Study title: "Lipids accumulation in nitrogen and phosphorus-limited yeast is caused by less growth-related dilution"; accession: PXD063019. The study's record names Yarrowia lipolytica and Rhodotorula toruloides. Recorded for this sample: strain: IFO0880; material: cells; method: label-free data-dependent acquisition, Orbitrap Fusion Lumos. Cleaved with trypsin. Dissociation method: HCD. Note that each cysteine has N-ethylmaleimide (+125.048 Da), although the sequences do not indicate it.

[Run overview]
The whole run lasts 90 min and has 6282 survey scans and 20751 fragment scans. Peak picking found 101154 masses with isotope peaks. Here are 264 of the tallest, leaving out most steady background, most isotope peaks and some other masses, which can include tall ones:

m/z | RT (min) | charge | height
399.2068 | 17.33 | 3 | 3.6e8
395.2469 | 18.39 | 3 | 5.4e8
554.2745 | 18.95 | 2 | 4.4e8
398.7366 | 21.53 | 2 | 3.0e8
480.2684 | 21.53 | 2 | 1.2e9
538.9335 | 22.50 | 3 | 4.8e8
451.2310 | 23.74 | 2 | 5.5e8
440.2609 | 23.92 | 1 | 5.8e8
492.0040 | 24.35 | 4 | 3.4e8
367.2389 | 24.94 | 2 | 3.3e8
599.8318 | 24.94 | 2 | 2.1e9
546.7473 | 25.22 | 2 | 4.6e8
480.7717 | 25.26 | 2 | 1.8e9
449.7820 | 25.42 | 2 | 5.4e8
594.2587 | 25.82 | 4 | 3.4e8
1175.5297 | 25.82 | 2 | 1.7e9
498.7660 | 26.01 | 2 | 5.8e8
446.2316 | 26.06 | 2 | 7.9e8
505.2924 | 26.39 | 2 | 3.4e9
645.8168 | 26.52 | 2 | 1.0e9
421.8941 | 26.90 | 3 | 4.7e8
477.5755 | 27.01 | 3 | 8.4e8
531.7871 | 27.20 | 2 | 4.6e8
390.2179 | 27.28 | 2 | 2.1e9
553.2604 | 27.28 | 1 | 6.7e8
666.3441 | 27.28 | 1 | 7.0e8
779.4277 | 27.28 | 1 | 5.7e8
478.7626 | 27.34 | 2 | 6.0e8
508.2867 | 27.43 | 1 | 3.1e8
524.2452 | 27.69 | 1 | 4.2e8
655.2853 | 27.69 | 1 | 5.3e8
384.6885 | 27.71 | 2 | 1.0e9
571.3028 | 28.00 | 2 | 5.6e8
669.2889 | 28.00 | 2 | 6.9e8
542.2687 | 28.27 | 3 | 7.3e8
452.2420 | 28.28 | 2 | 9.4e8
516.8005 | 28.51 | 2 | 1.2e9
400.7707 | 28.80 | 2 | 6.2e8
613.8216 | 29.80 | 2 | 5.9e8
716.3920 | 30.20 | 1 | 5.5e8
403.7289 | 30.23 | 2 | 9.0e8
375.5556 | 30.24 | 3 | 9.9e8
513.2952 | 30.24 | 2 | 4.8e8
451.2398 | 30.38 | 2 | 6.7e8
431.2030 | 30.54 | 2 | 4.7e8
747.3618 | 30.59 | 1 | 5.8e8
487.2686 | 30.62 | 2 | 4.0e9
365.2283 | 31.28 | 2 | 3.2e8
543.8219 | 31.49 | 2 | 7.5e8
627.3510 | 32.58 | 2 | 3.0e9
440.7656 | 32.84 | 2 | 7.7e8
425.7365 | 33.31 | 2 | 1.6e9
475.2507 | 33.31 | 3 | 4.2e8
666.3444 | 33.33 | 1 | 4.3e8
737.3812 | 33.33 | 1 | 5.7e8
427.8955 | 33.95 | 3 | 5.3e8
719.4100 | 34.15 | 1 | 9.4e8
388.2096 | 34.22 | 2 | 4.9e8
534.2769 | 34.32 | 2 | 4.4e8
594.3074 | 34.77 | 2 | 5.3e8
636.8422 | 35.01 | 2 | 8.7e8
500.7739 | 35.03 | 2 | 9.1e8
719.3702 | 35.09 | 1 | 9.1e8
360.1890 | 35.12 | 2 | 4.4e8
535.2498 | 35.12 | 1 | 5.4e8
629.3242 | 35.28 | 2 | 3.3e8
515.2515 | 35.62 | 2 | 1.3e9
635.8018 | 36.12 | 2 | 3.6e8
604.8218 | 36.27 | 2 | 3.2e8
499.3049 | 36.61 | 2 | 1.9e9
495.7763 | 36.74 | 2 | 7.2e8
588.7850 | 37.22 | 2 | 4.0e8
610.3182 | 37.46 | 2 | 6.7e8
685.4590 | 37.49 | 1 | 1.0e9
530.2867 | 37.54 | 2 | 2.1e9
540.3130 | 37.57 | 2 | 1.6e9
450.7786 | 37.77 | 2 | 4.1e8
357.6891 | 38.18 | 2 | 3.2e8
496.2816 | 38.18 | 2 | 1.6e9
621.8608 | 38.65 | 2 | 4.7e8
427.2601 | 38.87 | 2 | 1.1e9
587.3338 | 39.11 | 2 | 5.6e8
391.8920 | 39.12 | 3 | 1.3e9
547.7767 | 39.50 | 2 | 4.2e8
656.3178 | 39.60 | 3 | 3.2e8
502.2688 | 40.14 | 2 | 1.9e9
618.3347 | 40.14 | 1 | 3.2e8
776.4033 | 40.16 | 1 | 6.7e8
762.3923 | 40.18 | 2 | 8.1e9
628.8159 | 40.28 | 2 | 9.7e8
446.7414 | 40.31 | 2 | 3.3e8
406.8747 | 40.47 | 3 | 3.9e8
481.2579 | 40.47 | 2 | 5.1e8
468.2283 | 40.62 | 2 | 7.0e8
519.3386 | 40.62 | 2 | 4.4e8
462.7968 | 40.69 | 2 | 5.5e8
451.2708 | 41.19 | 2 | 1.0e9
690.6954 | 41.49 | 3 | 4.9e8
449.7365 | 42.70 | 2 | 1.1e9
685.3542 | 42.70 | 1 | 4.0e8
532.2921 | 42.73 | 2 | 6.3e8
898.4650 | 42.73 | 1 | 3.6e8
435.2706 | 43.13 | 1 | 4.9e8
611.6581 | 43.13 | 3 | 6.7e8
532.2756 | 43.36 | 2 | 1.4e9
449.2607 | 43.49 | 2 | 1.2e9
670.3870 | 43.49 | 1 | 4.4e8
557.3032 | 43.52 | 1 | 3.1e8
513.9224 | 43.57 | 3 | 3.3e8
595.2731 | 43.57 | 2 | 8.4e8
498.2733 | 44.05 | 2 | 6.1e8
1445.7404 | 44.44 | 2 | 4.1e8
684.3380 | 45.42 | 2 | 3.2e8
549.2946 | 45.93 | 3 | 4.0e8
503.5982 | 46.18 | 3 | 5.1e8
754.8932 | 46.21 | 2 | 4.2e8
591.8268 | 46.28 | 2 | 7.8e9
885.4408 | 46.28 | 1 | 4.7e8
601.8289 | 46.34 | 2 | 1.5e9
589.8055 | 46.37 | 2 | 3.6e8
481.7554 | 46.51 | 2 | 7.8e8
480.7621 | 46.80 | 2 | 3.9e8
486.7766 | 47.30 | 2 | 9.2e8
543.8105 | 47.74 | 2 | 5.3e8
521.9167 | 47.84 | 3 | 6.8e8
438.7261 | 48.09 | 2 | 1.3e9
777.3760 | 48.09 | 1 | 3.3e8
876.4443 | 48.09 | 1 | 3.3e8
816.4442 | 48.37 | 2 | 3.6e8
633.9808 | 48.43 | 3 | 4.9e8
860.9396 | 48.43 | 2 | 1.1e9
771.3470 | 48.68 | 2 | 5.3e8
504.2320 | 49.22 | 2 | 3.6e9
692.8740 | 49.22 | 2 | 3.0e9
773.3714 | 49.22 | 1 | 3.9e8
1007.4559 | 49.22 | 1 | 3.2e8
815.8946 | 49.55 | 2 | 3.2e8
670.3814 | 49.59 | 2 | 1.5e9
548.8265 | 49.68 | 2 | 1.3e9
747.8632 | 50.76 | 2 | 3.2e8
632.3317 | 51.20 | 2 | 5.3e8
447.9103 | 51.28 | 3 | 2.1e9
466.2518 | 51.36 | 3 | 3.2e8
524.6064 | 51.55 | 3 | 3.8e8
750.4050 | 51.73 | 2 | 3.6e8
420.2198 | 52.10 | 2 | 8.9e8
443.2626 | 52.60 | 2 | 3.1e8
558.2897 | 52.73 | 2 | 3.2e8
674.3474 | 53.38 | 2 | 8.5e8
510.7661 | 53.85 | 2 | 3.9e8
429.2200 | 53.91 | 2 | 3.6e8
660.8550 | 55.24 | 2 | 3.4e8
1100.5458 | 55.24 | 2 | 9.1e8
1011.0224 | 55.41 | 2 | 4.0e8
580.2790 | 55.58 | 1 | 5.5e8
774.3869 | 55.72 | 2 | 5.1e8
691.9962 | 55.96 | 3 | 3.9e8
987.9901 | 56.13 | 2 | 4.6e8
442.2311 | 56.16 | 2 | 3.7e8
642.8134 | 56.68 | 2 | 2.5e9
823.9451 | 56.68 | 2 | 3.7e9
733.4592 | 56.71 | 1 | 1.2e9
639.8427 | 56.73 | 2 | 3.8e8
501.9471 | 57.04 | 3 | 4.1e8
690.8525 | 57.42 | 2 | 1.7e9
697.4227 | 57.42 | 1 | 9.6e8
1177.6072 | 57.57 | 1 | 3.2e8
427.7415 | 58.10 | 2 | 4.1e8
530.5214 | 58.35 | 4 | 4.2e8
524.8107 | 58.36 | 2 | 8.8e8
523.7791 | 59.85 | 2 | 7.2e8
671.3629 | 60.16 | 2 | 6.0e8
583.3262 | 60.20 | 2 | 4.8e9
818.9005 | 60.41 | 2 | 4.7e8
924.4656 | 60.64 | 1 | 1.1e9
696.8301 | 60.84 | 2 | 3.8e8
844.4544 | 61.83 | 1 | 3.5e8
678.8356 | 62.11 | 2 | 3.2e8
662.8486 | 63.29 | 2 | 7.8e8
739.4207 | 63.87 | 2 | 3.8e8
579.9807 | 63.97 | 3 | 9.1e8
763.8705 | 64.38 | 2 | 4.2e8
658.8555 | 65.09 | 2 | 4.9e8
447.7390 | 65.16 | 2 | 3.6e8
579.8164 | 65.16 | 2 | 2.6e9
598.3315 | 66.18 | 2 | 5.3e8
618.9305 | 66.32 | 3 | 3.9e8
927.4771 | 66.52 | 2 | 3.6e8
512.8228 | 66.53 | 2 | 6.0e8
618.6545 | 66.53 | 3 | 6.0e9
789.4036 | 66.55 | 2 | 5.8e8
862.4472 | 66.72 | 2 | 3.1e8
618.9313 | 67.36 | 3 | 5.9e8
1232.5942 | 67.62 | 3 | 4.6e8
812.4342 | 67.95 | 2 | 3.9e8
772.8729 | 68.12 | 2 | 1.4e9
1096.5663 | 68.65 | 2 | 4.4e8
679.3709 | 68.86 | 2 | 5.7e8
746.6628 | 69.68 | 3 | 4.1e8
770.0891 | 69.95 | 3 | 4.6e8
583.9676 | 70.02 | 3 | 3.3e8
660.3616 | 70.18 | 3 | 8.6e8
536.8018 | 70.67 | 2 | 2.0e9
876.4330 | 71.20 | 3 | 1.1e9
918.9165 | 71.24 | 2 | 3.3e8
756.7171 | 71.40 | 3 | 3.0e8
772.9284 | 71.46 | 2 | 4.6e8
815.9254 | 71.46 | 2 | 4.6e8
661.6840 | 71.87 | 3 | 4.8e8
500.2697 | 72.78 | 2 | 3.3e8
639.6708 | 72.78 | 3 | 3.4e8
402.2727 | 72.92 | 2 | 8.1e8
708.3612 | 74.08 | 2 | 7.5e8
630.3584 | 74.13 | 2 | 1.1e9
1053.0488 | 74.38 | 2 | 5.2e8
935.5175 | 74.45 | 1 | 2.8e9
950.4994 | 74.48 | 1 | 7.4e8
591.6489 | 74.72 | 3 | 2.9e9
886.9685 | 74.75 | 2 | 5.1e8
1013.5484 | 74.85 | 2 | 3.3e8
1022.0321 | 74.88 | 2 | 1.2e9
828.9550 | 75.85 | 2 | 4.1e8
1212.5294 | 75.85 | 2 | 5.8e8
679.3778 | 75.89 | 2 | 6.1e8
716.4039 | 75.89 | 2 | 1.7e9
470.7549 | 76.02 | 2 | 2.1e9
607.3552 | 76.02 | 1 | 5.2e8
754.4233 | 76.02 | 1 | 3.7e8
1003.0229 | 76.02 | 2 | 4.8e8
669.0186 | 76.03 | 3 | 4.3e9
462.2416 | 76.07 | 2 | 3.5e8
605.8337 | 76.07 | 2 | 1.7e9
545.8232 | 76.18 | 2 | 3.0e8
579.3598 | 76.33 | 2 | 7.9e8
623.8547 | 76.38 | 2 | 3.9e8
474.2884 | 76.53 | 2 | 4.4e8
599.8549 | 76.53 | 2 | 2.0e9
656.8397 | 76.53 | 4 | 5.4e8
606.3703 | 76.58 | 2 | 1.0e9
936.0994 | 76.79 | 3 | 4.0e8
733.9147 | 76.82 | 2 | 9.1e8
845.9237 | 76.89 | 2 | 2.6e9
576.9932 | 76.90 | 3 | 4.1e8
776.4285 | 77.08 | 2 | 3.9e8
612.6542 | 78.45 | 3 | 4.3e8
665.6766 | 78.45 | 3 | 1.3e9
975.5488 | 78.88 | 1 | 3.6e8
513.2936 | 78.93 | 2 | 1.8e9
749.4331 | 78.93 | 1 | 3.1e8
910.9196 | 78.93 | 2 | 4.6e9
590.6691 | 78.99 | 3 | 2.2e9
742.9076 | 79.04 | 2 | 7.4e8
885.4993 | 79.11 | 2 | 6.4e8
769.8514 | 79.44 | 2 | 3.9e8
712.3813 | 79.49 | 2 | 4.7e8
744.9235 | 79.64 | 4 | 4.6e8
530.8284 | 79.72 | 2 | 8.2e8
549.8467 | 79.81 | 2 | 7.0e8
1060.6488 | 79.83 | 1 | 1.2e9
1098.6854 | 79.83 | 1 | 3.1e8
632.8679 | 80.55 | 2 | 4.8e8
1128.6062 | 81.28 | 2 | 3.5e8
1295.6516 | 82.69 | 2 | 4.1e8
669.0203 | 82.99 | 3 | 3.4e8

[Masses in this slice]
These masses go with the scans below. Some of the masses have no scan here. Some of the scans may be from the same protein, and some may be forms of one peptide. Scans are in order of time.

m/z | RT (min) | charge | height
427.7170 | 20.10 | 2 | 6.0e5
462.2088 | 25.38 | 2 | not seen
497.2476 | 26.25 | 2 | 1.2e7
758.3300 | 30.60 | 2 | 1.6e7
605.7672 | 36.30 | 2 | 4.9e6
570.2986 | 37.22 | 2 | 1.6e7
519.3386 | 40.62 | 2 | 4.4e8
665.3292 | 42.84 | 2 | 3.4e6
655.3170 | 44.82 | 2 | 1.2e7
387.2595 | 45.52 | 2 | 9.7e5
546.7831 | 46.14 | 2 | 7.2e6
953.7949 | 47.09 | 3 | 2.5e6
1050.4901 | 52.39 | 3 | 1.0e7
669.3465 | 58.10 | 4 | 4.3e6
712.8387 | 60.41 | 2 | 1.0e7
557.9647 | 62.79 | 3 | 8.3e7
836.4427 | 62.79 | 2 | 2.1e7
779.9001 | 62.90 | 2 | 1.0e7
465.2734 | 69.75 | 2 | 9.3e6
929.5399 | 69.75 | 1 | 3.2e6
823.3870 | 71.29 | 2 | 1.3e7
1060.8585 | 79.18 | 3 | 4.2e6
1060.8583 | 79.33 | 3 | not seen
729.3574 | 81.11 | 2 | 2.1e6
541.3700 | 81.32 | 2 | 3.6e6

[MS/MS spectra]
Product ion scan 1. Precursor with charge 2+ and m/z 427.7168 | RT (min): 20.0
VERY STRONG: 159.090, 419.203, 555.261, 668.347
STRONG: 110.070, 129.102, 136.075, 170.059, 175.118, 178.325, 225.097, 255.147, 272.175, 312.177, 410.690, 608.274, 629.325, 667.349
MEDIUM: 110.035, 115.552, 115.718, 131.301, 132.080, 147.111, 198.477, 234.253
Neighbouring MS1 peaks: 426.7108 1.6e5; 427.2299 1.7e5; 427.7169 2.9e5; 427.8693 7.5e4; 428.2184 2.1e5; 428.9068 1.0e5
Fragment matches: no ion series assigned
Candidate: unidentified

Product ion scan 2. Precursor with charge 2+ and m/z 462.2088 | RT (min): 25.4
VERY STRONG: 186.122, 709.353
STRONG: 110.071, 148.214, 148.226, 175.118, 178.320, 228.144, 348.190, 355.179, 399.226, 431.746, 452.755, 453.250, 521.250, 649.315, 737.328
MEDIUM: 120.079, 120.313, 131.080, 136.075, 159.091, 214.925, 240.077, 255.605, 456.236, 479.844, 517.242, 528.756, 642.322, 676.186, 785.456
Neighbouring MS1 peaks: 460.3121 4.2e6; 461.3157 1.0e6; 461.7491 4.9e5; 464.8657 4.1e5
Fragment matches: immonium Y 136.075 | immonium W 159.091 | y1 175.118 | y7 517.242 | y9 737.328
Candidate: WGYGGGGGGR (prob. 90%)
Protein: RRM domain-containing protein (AAT19DRAFT_9652, A0A2T0A2U8)

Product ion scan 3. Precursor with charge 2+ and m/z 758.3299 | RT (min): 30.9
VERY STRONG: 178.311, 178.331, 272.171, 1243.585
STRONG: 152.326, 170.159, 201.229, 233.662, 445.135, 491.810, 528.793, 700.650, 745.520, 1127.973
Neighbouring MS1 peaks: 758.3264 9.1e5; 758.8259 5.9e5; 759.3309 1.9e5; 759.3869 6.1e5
Fragment matches: no ion series assigned
Candidate: none found

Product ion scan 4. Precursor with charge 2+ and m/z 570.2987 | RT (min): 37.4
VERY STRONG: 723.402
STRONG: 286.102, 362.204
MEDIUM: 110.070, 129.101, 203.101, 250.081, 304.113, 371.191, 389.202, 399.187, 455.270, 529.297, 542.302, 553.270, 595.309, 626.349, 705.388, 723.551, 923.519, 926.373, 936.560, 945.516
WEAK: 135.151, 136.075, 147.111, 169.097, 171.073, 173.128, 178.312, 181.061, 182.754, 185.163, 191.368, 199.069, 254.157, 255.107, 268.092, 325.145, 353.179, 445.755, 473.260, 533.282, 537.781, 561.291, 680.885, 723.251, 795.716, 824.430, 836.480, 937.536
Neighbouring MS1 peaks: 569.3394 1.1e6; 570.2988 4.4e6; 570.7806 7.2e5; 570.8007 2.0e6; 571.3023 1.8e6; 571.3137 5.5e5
Fragment matches: y1-H2O 129.101 | y1 147.111 | b2-H2O 199.069 | b3-H2O 286.102 | b3 304.113 | y7++ 362.204 | b4-H2O 399.187 | y5 529.297 | precursor-H2O++ 561.291 | y6 626.349 | y7-H2O 705.388 | y7 723.402 | y8 836.480 | y9 923.519
Candidate: ESSLPPPVGEK (prob. 99%)
Protein: RRM domain-containing protein (AAT19DRAFT_9652, A0A2T0A2U8)

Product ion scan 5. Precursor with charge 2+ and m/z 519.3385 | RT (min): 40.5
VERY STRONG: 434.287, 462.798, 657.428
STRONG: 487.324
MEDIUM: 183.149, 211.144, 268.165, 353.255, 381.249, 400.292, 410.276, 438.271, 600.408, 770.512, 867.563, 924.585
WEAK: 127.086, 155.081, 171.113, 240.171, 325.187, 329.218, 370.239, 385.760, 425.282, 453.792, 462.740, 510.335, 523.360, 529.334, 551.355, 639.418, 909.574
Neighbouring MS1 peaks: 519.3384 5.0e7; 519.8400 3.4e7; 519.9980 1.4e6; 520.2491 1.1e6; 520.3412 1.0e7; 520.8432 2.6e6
Fragment matches: b2 171.113 | internal IP-CO 183.149 | internal IP 211.144 | a3 240.171 | b3 268.165 | y6++ 329.218 | a4 353.255 | b4 381.249 | y7++ 385.760 | y8++ 434.287 | precursor-H2O++ 510.335 | y6 657.428 | y7 770.512 | y8 867.563
Candidate: GIPLLVLANK (prob. 85%)
Protein: RHTO0S29e01156g1_1 (RHTO0S_29e01156g, A0A061BI34)

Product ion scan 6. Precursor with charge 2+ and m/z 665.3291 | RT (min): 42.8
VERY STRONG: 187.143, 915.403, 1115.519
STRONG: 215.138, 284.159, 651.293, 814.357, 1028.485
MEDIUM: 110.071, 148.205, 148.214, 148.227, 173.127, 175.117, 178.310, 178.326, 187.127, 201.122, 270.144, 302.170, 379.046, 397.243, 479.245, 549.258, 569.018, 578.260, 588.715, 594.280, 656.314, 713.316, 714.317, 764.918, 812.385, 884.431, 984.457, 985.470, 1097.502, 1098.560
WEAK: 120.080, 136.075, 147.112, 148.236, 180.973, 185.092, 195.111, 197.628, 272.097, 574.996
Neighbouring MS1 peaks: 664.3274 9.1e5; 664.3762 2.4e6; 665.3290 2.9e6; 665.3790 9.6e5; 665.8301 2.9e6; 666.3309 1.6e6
Fragment matches: immonium Y 136.075 | y1 147.112 | internal LS-CO 173.127 | a2 187.143 | internal LS 201.122 | b2 215.138 | b3-H2O 284.159 | b3 302.170 | b4-H2O 397.243 | y5 479.245 | y11-H2O++ 549.258 | y7 651.293 | y8 814.357 | y9 915.403 | y10 1028.485 | y11-H2O 1097.502 | y11 1115.519
Candidate: TLSLTYGDGSSTK (prob. 99%)
Protein: BY PROTMAP: gi|342320036|gb|EGU11979.1| Aspartic protease [Rhodotorula glutinis ATCC 204091] (FGENESH: predicted gene_2.42, A0A0K3C8Q6)

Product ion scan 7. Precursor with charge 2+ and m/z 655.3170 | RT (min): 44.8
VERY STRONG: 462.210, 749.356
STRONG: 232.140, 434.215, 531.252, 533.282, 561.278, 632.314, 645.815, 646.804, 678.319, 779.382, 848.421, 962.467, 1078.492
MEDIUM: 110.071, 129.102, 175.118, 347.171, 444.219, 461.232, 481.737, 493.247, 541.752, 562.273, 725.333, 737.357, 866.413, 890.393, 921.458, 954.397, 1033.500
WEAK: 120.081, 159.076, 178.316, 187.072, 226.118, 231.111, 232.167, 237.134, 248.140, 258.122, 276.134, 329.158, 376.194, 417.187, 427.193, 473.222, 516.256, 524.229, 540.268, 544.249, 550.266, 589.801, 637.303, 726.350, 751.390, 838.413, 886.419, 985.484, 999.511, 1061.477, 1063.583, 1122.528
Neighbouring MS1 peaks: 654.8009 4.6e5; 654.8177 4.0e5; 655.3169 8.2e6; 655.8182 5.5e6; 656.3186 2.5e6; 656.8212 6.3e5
Fragment matches: immonium H 110.071 | immonium F 120.081 | y1 175.118 | y2 232.140 | internal HV 237.134 | y3-H2O 329.158 | y3 347.171 | y4-NH3 427.193 | a4 434.215 | y4 444.219 | b4 462.210 | y9++ 493.247 | y5 531.252 | a5 533.282 | y10-NH3++ 541.752 | b5-NH3 544.249 | y10++ 550.266 | b5 561.278 | b6 632.314 | precursor-NH3++ 646.804 | y6 678.319 | y7 749.356 | a7 751.390 | b7 779.382 | y8 848.421 | b8 866.413 | y9 985.484 | b10 1078.492
Candidate: [Gln->pyro-Glu]-QVNHVAFSPDGR (prob. 99%)
Protein: FGENESH: predicted gene_12.155 protein (FGENESH: predicted gene_12.155, A0A0K3CKD9)

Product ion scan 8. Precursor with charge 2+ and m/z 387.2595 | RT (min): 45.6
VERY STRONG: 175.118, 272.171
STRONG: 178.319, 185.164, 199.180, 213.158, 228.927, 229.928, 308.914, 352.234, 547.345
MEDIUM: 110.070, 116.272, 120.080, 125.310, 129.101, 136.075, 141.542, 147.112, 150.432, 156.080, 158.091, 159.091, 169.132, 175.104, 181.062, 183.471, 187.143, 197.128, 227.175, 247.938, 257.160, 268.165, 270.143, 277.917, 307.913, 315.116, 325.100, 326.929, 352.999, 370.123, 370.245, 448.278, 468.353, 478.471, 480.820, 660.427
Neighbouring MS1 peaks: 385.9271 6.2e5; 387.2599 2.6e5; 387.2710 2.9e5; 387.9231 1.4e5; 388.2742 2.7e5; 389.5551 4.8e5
Fragment matches: no ion series assigned
Candidate: no peptide assigned

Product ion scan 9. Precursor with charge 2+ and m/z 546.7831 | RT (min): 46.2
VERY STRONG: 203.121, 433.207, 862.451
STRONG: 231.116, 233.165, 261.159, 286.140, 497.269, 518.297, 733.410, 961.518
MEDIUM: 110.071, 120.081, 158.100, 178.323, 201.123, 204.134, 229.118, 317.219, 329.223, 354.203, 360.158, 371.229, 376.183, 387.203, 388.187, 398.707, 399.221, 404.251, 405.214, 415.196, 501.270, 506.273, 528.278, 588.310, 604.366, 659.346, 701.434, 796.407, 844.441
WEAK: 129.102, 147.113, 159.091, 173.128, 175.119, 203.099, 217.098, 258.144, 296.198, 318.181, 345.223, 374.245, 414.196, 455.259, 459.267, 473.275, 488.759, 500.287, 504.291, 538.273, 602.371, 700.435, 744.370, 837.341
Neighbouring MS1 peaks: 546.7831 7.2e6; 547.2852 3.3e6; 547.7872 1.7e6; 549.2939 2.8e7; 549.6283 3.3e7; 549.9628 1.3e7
Fragment matches: y1-H2O 129.102 | y1 147.113 | internal SL-CO 173.128 | internal SL 201.123 | a2 203.121 | y2 204.134 | internal VE 229.118 | b2 231.116 | internal SLG 258.144 | y3 317.219 | b3 360.158 | internal LSLG 371.229 | y4 404.251 | precursor-NH3++ 538.273 | y6 604.366 | y7 733.410 | y8-H2O 844.441 | y8 862.451 | y9 961.518
Candidate: MVEESLSLGK (prob. 99%)
Protein: U6 small nuclear RNA (adenine-(43)-N(6))-methyltransferase (AAT19DRAFT_10582, A0A2S9ZZ61)

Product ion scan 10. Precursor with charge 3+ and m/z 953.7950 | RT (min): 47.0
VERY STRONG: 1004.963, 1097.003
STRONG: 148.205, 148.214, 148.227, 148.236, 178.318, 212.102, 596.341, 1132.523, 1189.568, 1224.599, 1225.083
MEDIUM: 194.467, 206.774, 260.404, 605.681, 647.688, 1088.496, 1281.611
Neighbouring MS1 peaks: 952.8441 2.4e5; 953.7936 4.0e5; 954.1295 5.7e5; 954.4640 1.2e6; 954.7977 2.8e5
Fragment matches: b2 212.102 | b6 596.341 | y20++ 1004.963 | y22-NH3++ 1088.496 | y22++ 1097.003 | y23++ 1132.523 | y25++ 1224.599
Candidate: NPSLALAPSPPAHTSSPSDSTTSASPPER (prob. 60%)
Protein: Putative URM1 activating enzyme (FGENESH: predicted gene_15.250, A0A0K3CQ27), if the peptide is right

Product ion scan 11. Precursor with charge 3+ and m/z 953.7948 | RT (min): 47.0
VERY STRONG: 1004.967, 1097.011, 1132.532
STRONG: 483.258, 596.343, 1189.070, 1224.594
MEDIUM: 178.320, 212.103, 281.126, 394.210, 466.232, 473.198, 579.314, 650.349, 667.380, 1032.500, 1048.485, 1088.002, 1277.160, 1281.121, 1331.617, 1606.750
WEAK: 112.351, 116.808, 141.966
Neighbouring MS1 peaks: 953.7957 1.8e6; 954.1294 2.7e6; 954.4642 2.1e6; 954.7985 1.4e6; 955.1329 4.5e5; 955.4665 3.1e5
Fragment matches: b2 212.103 | b3-H2O 281.126 | b4-H2O 394.210 | b5-NH3 466.232 | b5 483.258 | b6-NH3 579.314 | b6 596.343 | b7-NH3 650.349 | b7 667.380 | y20++ 1004.967 | y10 1032.500 | y21++ 1048.485 | y22-H2O++ 1088.002 | y22++ 1097.011 | y23++ 1132.532 | y24++ 1189.070 | y25++ 1224.594 | y26++ 1281.121 | y13 1331.617
Candidate: NPSLALAPSPPAHTSSPSDSTTSASPPER (prob. 90%)
Protein: Putative URM1 activating enzyme (FGENESH: predicted gene_15.250, A0A0K3CQ27)

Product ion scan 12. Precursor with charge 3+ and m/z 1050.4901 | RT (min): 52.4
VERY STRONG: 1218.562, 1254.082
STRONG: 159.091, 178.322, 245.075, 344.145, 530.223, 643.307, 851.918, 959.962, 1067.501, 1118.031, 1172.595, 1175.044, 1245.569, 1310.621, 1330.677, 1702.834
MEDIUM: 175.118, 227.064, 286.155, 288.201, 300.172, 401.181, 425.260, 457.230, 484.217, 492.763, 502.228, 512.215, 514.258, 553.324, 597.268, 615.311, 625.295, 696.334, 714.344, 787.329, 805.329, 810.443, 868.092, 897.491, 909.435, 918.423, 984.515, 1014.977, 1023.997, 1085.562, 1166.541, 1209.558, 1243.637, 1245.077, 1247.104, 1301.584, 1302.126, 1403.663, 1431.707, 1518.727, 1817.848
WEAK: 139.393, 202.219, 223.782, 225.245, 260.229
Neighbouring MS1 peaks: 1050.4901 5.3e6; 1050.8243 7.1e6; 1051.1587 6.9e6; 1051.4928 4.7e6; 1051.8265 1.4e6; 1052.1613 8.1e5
Fragment matches: immonium W 159.091 | y1 175.118 | b2-H2O 227.064 | b2 245.075 | internal VW 286.155 | y2 288.201 | internal WL 300.172 | b3 344.145 | internal DVW 401.181 | y3 425.260 | y9++ 492.763 | a4 502.228 | b4-H2O 512.215 | b4 530.223 | y4 553.324 | a5 615.311 | b5-H2O 625.295 | b5 643.307 | b6-H2O 696.334 | b6 714.344 | y7 810.443 | y17++ 851.918 | y8 897.491 | y18++ 909.435 | y19++ 959.962 | y9 984.515 | y20-H2O++ 1014.977 | y20++ 1023.997 | y21++ 1067.501 | y10 1085.562 | y22++ 1118.031 | y23-NH3++ 1166.541 | y11 1172.595 | y23++ 1175.044 | y24-H2O++ 1209.558 | y24++ 1218.562 | y12 1243.637 | y25-H2O++ 1245.077 | y25-NH3++ 1245.569 | y25++ 1254.082 | y26-NH3++ 1302.126 | y26++ 1310.621 | y13 1330.677 | y27++ 1403.663 | y14 1431.707 | y15 1518.727 | y17 1702.834 | y18 1817.848
Candidate: EDVWLASNTSQTDPSSTSASTSSGSIQHIR (prob. 99%)
Protein: BY PROTMAP: gi|472580415|gb|EMS18219.1| metal ion binding protein [Rhodosporidium toruloides NP11] gi|647403677|emb|CDR49761.1| RHTO0S32e00298g1_1 [Rhodosporidium toruloides] (FGENESH: predicted gene_16.22, A0A0K3CRK6)

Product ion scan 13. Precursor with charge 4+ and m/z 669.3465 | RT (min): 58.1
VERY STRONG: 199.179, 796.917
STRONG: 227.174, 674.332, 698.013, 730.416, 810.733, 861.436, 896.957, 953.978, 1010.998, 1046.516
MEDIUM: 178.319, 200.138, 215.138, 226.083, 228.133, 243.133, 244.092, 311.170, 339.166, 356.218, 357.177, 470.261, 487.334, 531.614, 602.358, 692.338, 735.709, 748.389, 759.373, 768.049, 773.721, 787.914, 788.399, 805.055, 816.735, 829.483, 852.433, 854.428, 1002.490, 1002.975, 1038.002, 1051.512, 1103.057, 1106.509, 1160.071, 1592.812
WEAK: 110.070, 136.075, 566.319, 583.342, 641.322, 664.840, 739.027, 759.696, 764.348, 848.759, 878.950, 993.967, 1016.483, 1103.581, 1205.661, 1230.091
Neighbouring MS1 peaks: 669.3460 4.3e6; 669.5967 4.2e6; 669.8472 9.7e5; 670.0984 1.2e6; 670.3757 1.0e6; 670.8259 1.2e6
Fragment matches: immonium H 110.070 | a2 199.179 | y3-NH3++ 200.138 | internal LE-CO 215.138 | internal EN-H2O 226.083 | b2 227.174 | internal NL 228.133 | internal LE 243.133 | internal EN 244.092 | internal LEN-H2O 339.166 | b3 356.218 | internal LEN 357.177 | b4 470.261 | y4 487.334 | y13+++ 531.614 | b5-NH3 566.319 | b5 583.342 | y5 602.358 | precursor-H2O++++ 664.840 | y17+++ 674.332 | y18+++ 698.013 | y6 730.416 | y19+++ 735.709 | y12++ 748.389 | internal PH[Oxidation]HFTQ 764.348 | y20+++ 773.721 | y13-H2O++ 787.914 | y13-NH3++ 788.399 | y13++ 796.917 | y21+++ 816.735 | y7 829.483 | y14-H2O++ 852.433 | y22+++ 854.428 | y14++ 861.436 | y15++ 896.957 | y16++ 953.978 | y17-NH3++ 1002.490 | y17++ 1010.998 | y18-NH3++ 1038.002 | y18++ 1046.516 | y19++ 1103.057 | y20++ 1160.071 | y10 1205.661 | y13 1592.812
Candidate: ILENLANNAEPH[Oxidation]HFTQVQDAIRK (prob. 35%); else ILENLANNAEPHH[Oxidation]FTQVQDAIRK (prob. 35%)
These differ only in where the modification sits.
Protein: Uncharacterized protein (FGENESH: predicted gene_10.91, A0A0K3CKD2), if the peptide is right

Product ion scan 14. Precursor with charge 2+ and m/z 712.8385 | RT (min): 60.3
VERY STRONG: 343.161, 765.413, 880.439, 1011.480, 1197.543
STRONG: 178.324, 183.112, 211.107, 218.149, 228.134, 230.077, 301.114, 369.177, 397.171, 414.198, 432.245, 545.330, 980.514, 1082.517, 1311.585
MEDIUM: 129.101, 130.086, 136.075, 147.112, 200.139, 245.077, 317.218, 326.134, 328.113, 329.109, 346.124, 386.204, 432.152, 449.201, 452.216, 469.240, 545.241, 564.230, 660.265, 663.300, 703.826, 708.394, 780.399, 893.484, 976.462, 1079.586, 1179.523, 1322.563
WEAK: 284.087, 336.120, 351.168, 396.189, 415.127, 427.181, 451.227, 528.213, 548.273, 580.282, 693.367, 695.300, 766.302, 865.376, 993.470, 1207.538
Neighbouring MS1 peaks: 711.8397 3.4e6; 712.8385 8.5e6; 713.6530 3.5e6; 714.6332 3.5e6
Fragment matches: y1-H2O 129.101 | y1-NH3 130.086 | immonium Y 136.075 | y1 147.112 | a2 200.139 | b2-NH3 211.107 | y2 218.149 | b2 228.134 | internal ND 230.077 | internal NDA 301.114 | y3 317.218 | b3-NH3 326.134 | internal DGY 336.120 | b3 343.161 | a4 386.204 | b4-H2O 396.189 | b4-NH3 397.171 | b4 414.198 | internal NDAM 432.152 | y4 432.245 | internal DGYL 449.201 | b5-NH3 528.213 | b5 545.241 | y5 545.330 | b6 660.265 | y6 708.394 | y7 765.413 | y8 880.439 | y9-H2O 993.470 | y9 1011.480 | y10 1082.517 | y11-H2O 1179.523 | y11 1197.543 | b11 1207.538 | y12 1311.585
Candidate: LNDAMDGYLDVAK (prob. 99%)
Protein: Exocyst complex component Sec6-domain containing protein (AAT19DRAFT_9290, A0A2T0AJR4)

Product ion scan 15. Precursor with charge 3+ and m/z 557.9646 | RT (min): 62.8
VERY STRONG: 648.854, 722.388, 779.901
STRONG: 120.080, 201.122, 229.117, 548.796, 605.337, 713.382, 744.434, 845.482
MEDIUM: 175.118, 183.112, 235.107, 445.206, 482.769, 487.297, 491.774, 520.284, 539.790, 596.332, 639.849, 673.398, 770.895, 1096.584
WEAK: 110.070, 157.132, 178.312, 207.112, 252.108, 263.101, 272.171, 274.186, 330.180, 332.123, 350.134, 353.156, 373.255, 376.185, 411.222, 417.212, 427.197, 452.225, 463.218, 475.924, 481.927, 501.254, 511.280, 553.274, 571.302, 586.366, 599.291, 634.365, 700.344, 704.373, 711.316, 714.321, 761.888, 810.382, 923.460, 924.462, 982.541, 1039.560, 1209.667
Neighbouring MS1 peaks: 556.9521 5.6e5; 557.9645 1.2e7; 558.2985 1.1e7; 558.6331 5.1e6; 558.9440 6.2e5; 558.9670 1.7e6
Fragment matches: immonium H 110.070 | immonium F 120.080 | y1 175.118 | a2 201.122 | internal FS-CO 207.112 | b2 229.117 | internal FS 235.107 | internal GGH 252.108 | internal DF 263.101 | y2 274.186 | internal DFS-H2O 332.123 | internal DFS 350.134 | internal GGHT 353.156 | y3 373.255 | b3 376.185 | b4-H2O 445.206 | b4 463.218 | y14+++ 481.927 | y9-H2O++ 482.769 | y4 487.297 | y9++ 491.774 | y10-H2O++ 511.280 | y10++ 520.284 | y11-H2O++ 539.790 | y11++ 548.796 | y5 586.366 | y12-H2O++ 596.332 | y12++ 605.337 | y13-H2O++ 639.849 | y13++ 648.854 | y6 673.398 | y14-H2O++ 713.382 | y14++ 722.388 | y7 744.434 | y15-H2O++ 770.895 | y15++ 779.901 | y8 845.482 | y9 982.541 | y10 1039.560 | y11 1096.584 | y12 1209.667
Candidate: LDFSLGGHTASVNVVR (prob. 99%)
Protein: FGENESH: predicted gene_12.155 protein (FGENESH: predicted gene_12.155, A0A0K3CKD9)

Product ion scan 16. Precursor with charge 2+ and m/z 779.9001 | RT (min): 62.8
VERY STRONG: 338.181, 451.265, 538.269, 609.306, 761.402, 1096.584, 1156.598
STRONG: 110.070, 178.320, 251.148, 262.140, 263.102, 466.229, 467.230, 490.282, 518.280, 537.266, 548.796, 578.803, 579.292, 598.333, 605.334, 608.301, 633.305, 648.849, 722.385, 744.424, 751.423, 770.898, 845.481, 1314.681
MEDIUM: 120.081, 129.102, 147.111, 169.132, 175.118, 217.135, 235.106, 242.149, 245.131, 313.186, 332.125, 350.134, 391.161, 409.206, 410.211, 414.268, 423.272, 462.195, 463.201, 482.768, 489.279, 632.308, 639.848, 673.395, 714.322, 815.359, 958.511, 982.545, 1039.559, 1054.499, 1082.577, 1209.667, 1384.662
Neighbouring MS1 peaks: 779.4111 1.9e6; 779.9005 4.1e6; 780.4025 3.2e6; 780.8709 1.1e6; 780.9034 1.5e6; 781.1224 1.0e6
Against scan 15, the neutral mass is about 113.09 Da lighter. The peaks in common include that scan's y9, y10, y11, y11++, y12, y12++, y13++ and y14++. Shifted by that mass: scan 15's b3 to 263.102 (b2 here), b4 to 350.134 (b3 here).
Fragment matches: immonium H 110.070 | immonium F 120.081 | y1 175.118 | a2 235.106 | b2 263.102 | internal VNV 313.186 | b3-H2O 332.125 | b3 350.134 | y9-H2O++ 482.768 | y11++ 548.796 | y12++ 605.334 | y13-H2O++ 639.848 | y13++ 648.849 | y6 673.395 | b7 714.322 | y14++ 722.385 | y7 744.424 | precursor-H2O++ 770.898 | b8 815.359 | y8 845.481 | y9 982.545 | y10 1039.559 | b11-H2O 1054.499 | y11 1096.584 | y12 1209.667 | b14 1384.662
Candidate: DFSLGGHTASVNVVR (prob. 99%)
Protein: FGENESH: predicted gene_12.155 protein (FGENESH: predicted gene_12.155, A0A0K3CKD9)

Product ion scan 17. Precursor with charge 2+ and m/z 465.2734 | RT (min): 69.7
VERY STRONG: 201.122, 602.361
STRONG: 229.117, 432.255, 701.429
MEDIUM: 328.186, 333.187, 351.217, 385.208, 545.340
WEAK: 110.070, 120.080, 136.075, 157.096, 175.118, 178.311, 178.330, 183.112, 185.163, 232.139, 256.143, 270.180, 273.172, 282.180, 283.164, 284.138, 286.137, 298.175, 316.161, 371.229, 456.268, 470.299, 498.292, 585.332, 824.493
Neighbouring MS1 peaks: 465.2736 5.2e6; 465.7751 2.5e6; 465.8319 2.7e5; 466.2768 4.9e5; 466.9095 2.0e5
Fragment matches: internal VG 157.096 | y1 175.118 | a2 201.122 | b2 229.117 | y2 232.139 | internal LVG 270.180 | y5++ 273.172 | y3-NH3 316.161 | b3 328.186 | y3 333.187 | y7++ 351.217 | internal GLVT 371.229 | b4 385.208 | y4 432.255 | precursor-H2O++ 456.268 | a5 470.299 | b5 498.292 | y5 545.340 | y6-NH3 585.332 | y6 602.361 | y7 701.429
Candidate: DLVGLVTGR (prob. 99%)
Protein: SCP2 domain-containing protein (AAT19DRAFT_11237, A0A2S9ZXK4)

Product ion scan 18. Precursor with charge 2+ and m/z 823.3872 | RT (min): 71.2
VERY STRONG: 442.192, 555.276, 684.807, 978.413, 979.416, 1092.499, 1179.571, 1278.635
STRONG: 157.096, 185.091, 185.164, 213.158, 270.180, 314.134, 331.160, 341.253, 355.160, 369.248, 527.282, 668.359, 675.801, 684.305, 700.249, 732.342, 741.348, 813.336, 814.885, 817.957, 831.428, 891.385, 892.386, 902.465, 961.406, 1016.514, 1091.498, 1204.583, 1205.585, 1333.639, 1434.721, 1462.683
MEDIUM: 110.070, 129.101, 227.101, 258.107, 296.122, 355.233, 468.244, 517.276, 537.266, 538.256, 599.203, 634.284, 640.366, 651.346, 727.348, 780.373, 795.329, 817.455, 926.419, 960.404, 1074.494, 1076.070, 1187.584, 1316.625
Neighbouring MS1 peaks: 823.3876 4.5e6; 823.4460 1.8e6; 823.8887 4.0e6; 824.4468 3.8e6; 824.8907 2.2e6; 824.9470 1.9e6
Fragment matches: immonium H 110.070 | a2 157.096 | b2 185.091 | b3-H2O 296.122 | b3 314.134 | internal PEQ 355.160 | internal QLI 355.233 | b4 442.192 | internal PEQL 468.244 | y4 517.276 | a5 527.282 | b5-H2O 537.266 | b5 555.276 | a6 640.366 | b6 668.359 | b13++ 684.305 | y8 891.385 | y9-H2O 960.404 | y9 978.413 | y10 1091.498 | y11 1204.583 | b14-H2O 1462.683
Candidate: SPEQLISGSDDHTLF (prob. 99%)
Protein: FGENESH: predicted gene_12.155 protein (FGENESH: predicted gene_12.155, A0A0K3CKD9)

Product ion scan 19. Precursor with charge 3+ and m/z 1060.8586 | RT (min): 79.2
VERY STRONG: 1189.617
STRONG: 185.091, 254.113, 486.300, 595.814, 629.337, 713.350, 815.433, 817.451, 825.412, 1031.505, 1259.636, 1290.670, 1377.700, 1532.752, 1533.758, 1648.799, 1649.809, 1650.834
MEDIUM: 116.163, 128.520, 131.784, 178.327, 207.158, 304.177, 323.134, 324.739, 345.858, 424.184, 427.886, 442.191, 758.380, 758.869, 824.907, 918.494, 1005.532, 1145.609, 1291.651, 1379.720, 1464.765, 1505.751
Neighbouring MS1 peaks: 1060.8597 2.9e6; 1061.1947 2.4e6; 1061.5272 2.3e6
Fragment matches: internal PS 185.091 | b2 304.177 | y4 486.300 | b5 629.337 | b14-NH3++ 758.380 | b7 815.433 | y7 817.451 | y16++ 824.907 | y8 918.494 | y9 1005.532 | b9 1031.505 | y11 1189.617 | b11 1259.636 | y12 1290.670 | y13 1377.700 | b14 1532.752 | y15-H2O 1533.758 | y16 1648.799 | y16 iso1 1649.809
Candidate: RFPLDSVTDLDTTAPSSSTPSSTPSFPLTR (prob. 90%)
Protein: U6 small nuclear RNA (adenine-(43)-N(6))-methyltransferase (AAT19DRAFT_10582, A0A2S9ZZ61)

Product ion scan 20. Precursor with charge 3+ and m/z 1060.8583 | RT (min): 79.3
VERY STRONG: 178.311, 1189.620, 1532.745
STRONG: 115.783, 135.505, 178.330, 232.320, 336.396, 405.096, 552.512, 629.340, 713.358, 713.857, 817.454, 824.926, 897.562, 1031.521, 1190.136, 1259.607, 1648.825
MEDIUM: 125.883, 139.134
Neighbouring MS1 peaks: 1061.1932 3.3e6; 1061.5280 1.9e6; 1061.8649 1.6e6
Same precursor as scan 19 and at about the same time. The peaks in common include that scan's b5, b9, b14, y7, y11, y16 and y16++.
Fragment matches: b5 629.340 | y7 817.454 | y16++ 824.926 | b9 1031.521 | y11 1189.620 | b11 1259.607 | b14 1532.745 | y16 1648.825
Candidate: RFPLDSVTDLDTTAPSSSTPSSTPSFPLTR (prob. 60%)
Protein: U6 small nuclear RNA (adenine-(43)-N(6))-methyltransferase (AAT19DRAFT_10582, A0A2S9ZZ61), if the peptide is right

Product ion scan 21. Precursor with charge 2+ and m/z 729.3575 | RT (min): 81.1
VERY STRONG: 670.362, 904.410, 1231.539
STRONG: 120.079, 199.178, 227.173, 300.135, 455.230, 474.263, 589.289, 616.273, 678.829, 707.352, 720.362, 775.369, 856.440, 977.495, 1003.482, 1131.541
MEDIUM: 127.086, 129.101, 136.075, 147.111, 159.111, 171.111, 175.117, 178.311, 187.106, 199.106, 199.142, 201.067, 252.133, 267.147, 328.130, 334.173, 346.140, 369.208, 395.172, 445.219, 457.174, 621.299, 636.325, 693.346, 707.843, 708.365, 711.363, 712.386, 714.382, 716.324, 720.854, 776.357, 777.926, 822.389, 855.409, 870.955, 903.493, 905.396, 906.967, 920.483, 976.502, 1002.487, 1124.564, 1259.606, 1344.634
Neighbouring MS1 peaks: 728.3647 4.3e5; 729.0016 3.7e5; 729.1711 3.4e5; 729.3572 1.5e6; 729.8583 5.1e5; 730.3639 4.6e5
Fragment matches: internal GL 171.111 | y1 175.117 | a2 199.178 | b2 227.173 | internal CV-CO 300.135 | internal CV 328.130 | b3 455.230 | internal CVE 457.174 | y4 474.263 | y5 589.289 | y9++ 616.273 | precursor-H2O++ 720.362 | precursor-NH3++ 720.854 | y6 775.369 | y7 904.410 | y8 1003.482 | y9 1231.539 | y10 1344.634
Candidate: LLCVEWDGLER (prob. 99%)
Protein: FGENESH: predicted gene_12.155 protein (FGENESH: predicted gene_12.155, A0A0K3CKD9)

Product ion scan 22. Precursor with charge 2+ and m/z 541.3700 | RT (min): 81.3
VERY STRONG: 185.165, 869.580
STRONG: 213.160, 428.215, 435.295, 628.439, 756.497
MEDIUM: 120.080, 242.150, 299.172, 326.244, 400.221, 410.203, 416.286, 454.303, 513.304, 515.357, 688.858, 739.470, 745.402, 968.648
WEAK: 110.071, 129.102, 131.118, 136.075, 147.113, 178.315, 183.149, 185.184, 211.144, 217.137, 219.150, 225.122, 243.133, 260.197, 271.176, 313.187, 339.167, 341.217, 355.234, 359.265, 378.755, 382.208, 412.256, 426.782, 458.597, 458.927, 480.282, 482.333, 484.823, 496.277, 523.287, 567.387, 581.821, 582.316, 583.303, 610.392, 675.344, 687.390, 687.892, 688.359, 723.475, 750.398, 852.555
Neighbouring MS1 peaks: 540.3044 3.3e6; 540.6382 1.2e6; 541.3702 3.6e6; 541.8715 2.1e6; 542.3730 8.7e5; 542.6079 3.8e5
Fragment matches: y1-H2O 129.102 | y1 147.113 | a2 185.165 | b2 213.160 | internal LQ 242.150 | y2 260.197 | b3 326.244 | internal VLQ 341.217 | internal LQL 355.234 | y3 359.265 | y7++ 378.755 | y4 416.286 | y8-NH3++ 426.782 | y8++ 435.295 | b4 454.303 | y5 515.357 | b5 567.387 | y6 628.439 | b7 723.475 | y7-NH3 739.470 | y7 756.497 | y8-NH3 852.555 | y8 869.580 | y9 968.648
Candidate: IVLQLVGVLK (prob. 99%)
Protein: BY PROTMAP: gi|472580415|gb|EMS18219.1| metal ion binding protein [Rhodosporidium toruloides NP11] gi|647403677|emb|CDR49761.1| RHTO0S32e00298g1_1 [Rhodosporidium toruloides] (FGENESH: predicted gene_16.22, A0A0K3CRK6)

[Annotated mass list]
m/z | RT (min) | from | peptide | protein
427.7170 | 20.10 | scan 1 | unassigned | -
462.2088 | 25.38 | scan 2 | WGYGGGGGGR | RRM domain-containing protein (A0A2T0A2U8)
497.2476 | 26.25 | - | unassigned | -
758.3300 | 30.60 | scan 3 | unassigned | -
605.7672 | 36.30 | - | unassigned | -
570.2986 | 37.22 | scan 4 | ESSLPPPVGEK | RRM domain-containing protein (A0A2T0A2U8)
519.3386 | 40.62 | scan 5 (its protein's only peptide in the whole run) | GIPLLVLANK | RHTO0S29e01156g1_1 (A0A061BI34) (rests on one peptide)
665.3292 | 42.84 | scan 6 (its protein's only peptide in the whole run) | TLSLTYGDGSSTK | BY PROTMAP: gi|342320036|gb|EGU11979.1| Aspartic protease [Rhodotorula glutinis ATCC 204091] (A0A0K3C8Q6) (rests on one peptide)
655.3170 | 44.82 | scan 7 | [Gln->pyro-Glu]-QVNHVAFSPDGR | FGENESH: predicted gene_12.155 protein (A0A0K3CKD9)
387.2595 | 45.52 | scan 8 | unassigned | -
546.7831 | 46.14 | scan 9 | MVEESLSLGK | U6 small nuclear RNA (adenine-(43)-N(6))-methyltransferase (A0A2S9ZZ61)
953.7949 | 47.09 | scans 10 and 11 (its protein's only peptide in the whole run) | NPSLALAPSPPAHTSSPSDSTTSASPPER | Putative URM1 activating enzyme (A0A0K3CQ27) (rests on one peptide)
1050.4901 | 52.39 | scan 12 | EDVWLASNTSQTDPSSTSASTSSGSIQHIR | BY PROTMAP: gi|472580415|gb|EMS18219.1| metal ion binding protein [Rhodosporidium toruloides NP11] gi|647403677|emb|CDR49761.1| RHTO0S32e00298g1_1 [Rhodosporidium toruloides] (A0A0K3CRK6)
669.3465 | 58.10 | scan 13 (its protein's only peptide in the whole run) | ILENLANNAEPH[Oxidation]HFTQVQDAIRK (only a guess) | Uncharacterized protein (A0A0K3CKD2), if the peptide is right (rests on one peptide)
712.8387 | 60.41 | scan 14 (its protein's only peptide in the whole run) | LNDAMDGYLDVAK | Exocyst complex component Sec6-domain containing protein (A0A2T0AJR4) (rests on one peptide)
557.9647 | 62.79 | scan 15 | LDFSLGGHTASVNVVR | FGENESH: predicted gene_12.155 protein (A0A0K3CKD9)
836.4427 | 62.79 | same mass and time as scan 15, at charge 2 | LDFSLGGHTASVNVVR | FGENESH: predicted gene_12.155 protein (A0A0K3CKD9)
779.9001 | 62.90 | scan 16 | DFSLGGHTASVNVVR | FGENESH: predicted gene_12.155 protein (A0A0K3CKD9)
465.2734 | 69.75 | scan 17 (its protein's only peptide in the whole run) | DLVGLVTGR | SCP2 domain-containing protein (A0A2S9ZXK4) (rests on one peptide)
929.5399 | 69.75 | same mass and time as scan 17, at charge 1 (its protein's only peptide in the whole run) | DLVGLVTGR | SCP2 domain-containing protein (A0A2S9ZXK4) (rests on one peptide)
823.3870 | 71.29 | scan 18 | SPEQLISGSDDHTLF | FGENESH: predicted gene_12.155 protein (A0A0K3CKD9)
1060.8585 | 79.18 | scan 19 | RFPLDSVTDLDTTAPSSSTPSSTPSFPLTR | U6 small nuclear RNA (adenine-(43)-N(6))-methyltransferase (A0A2S9ZZ61)
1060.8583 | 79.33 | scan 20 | RFPLDSVTDLDTTAPSSSTPSSTPSFPLTR (uncertain) | U6 small nuclear RNA (adenine-(43)-N(6))-methyltransferase (A0A2S9ZZ61), if the peptide is right
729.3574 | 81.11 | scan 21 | LLCVEWDGLER | FGENESH: predicted gene_12.155 protein (A0A0K3CKD9)
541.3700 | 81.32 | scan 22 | IVLQLVGVLK | BY PROTMAP: gi|472580415|gb|EMS18219.1| metal ion binding protein [Rhodosporidium toruloides NP11] gi|647403677|emb|CDR49761.1| RHTO0S32e00298g1_1 [Rhodosporidium toruloides] (A0A0K3CRK6)

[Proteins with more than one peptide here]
- Scans 2 and 4: 2 peptides of RRM domain-containing protein (AAT19DRAFT_9652, A0A2T0A2U8). These scans cover residues 150-159 and 247-257 of its 260 residues.
- Scans 7, 15, 16, 18 and 21: 5 peptides of FGENESH: predicted gene_12.155 protein (FGENESH: predicted gene_12.155, A0A0K3CKD9). These scans cover residues 169-179, 248-263, 344-358 and 385-396 of its 494 residues.
- Scans 9 and 19: 2 peptides of U6 small nuclear RNA (adenine-(43)-N(6))-methyltransferase (AAT19DRAFT_10582, A0A2S9ZZ61). These scans cover residues 237-246 and 301-330 of its 566 residues. Scan 20 may belong here too.
- Scans 12 and 22: 2 peptides of BY PROTMAP: gi|472580415|gb|EMS18219.1| metal ion binding protein [Rhodosporidium toruloides NP11] gi|647403677|emb|CDR49761.1| RHTO0S32e00298g1_1 [Rhodosporidium toruloides] (FGENESH: predicted gene_16.22, A0A0K3CRK6). These scans cover residues 652-681 and 1355-1364 of its 1474 residues.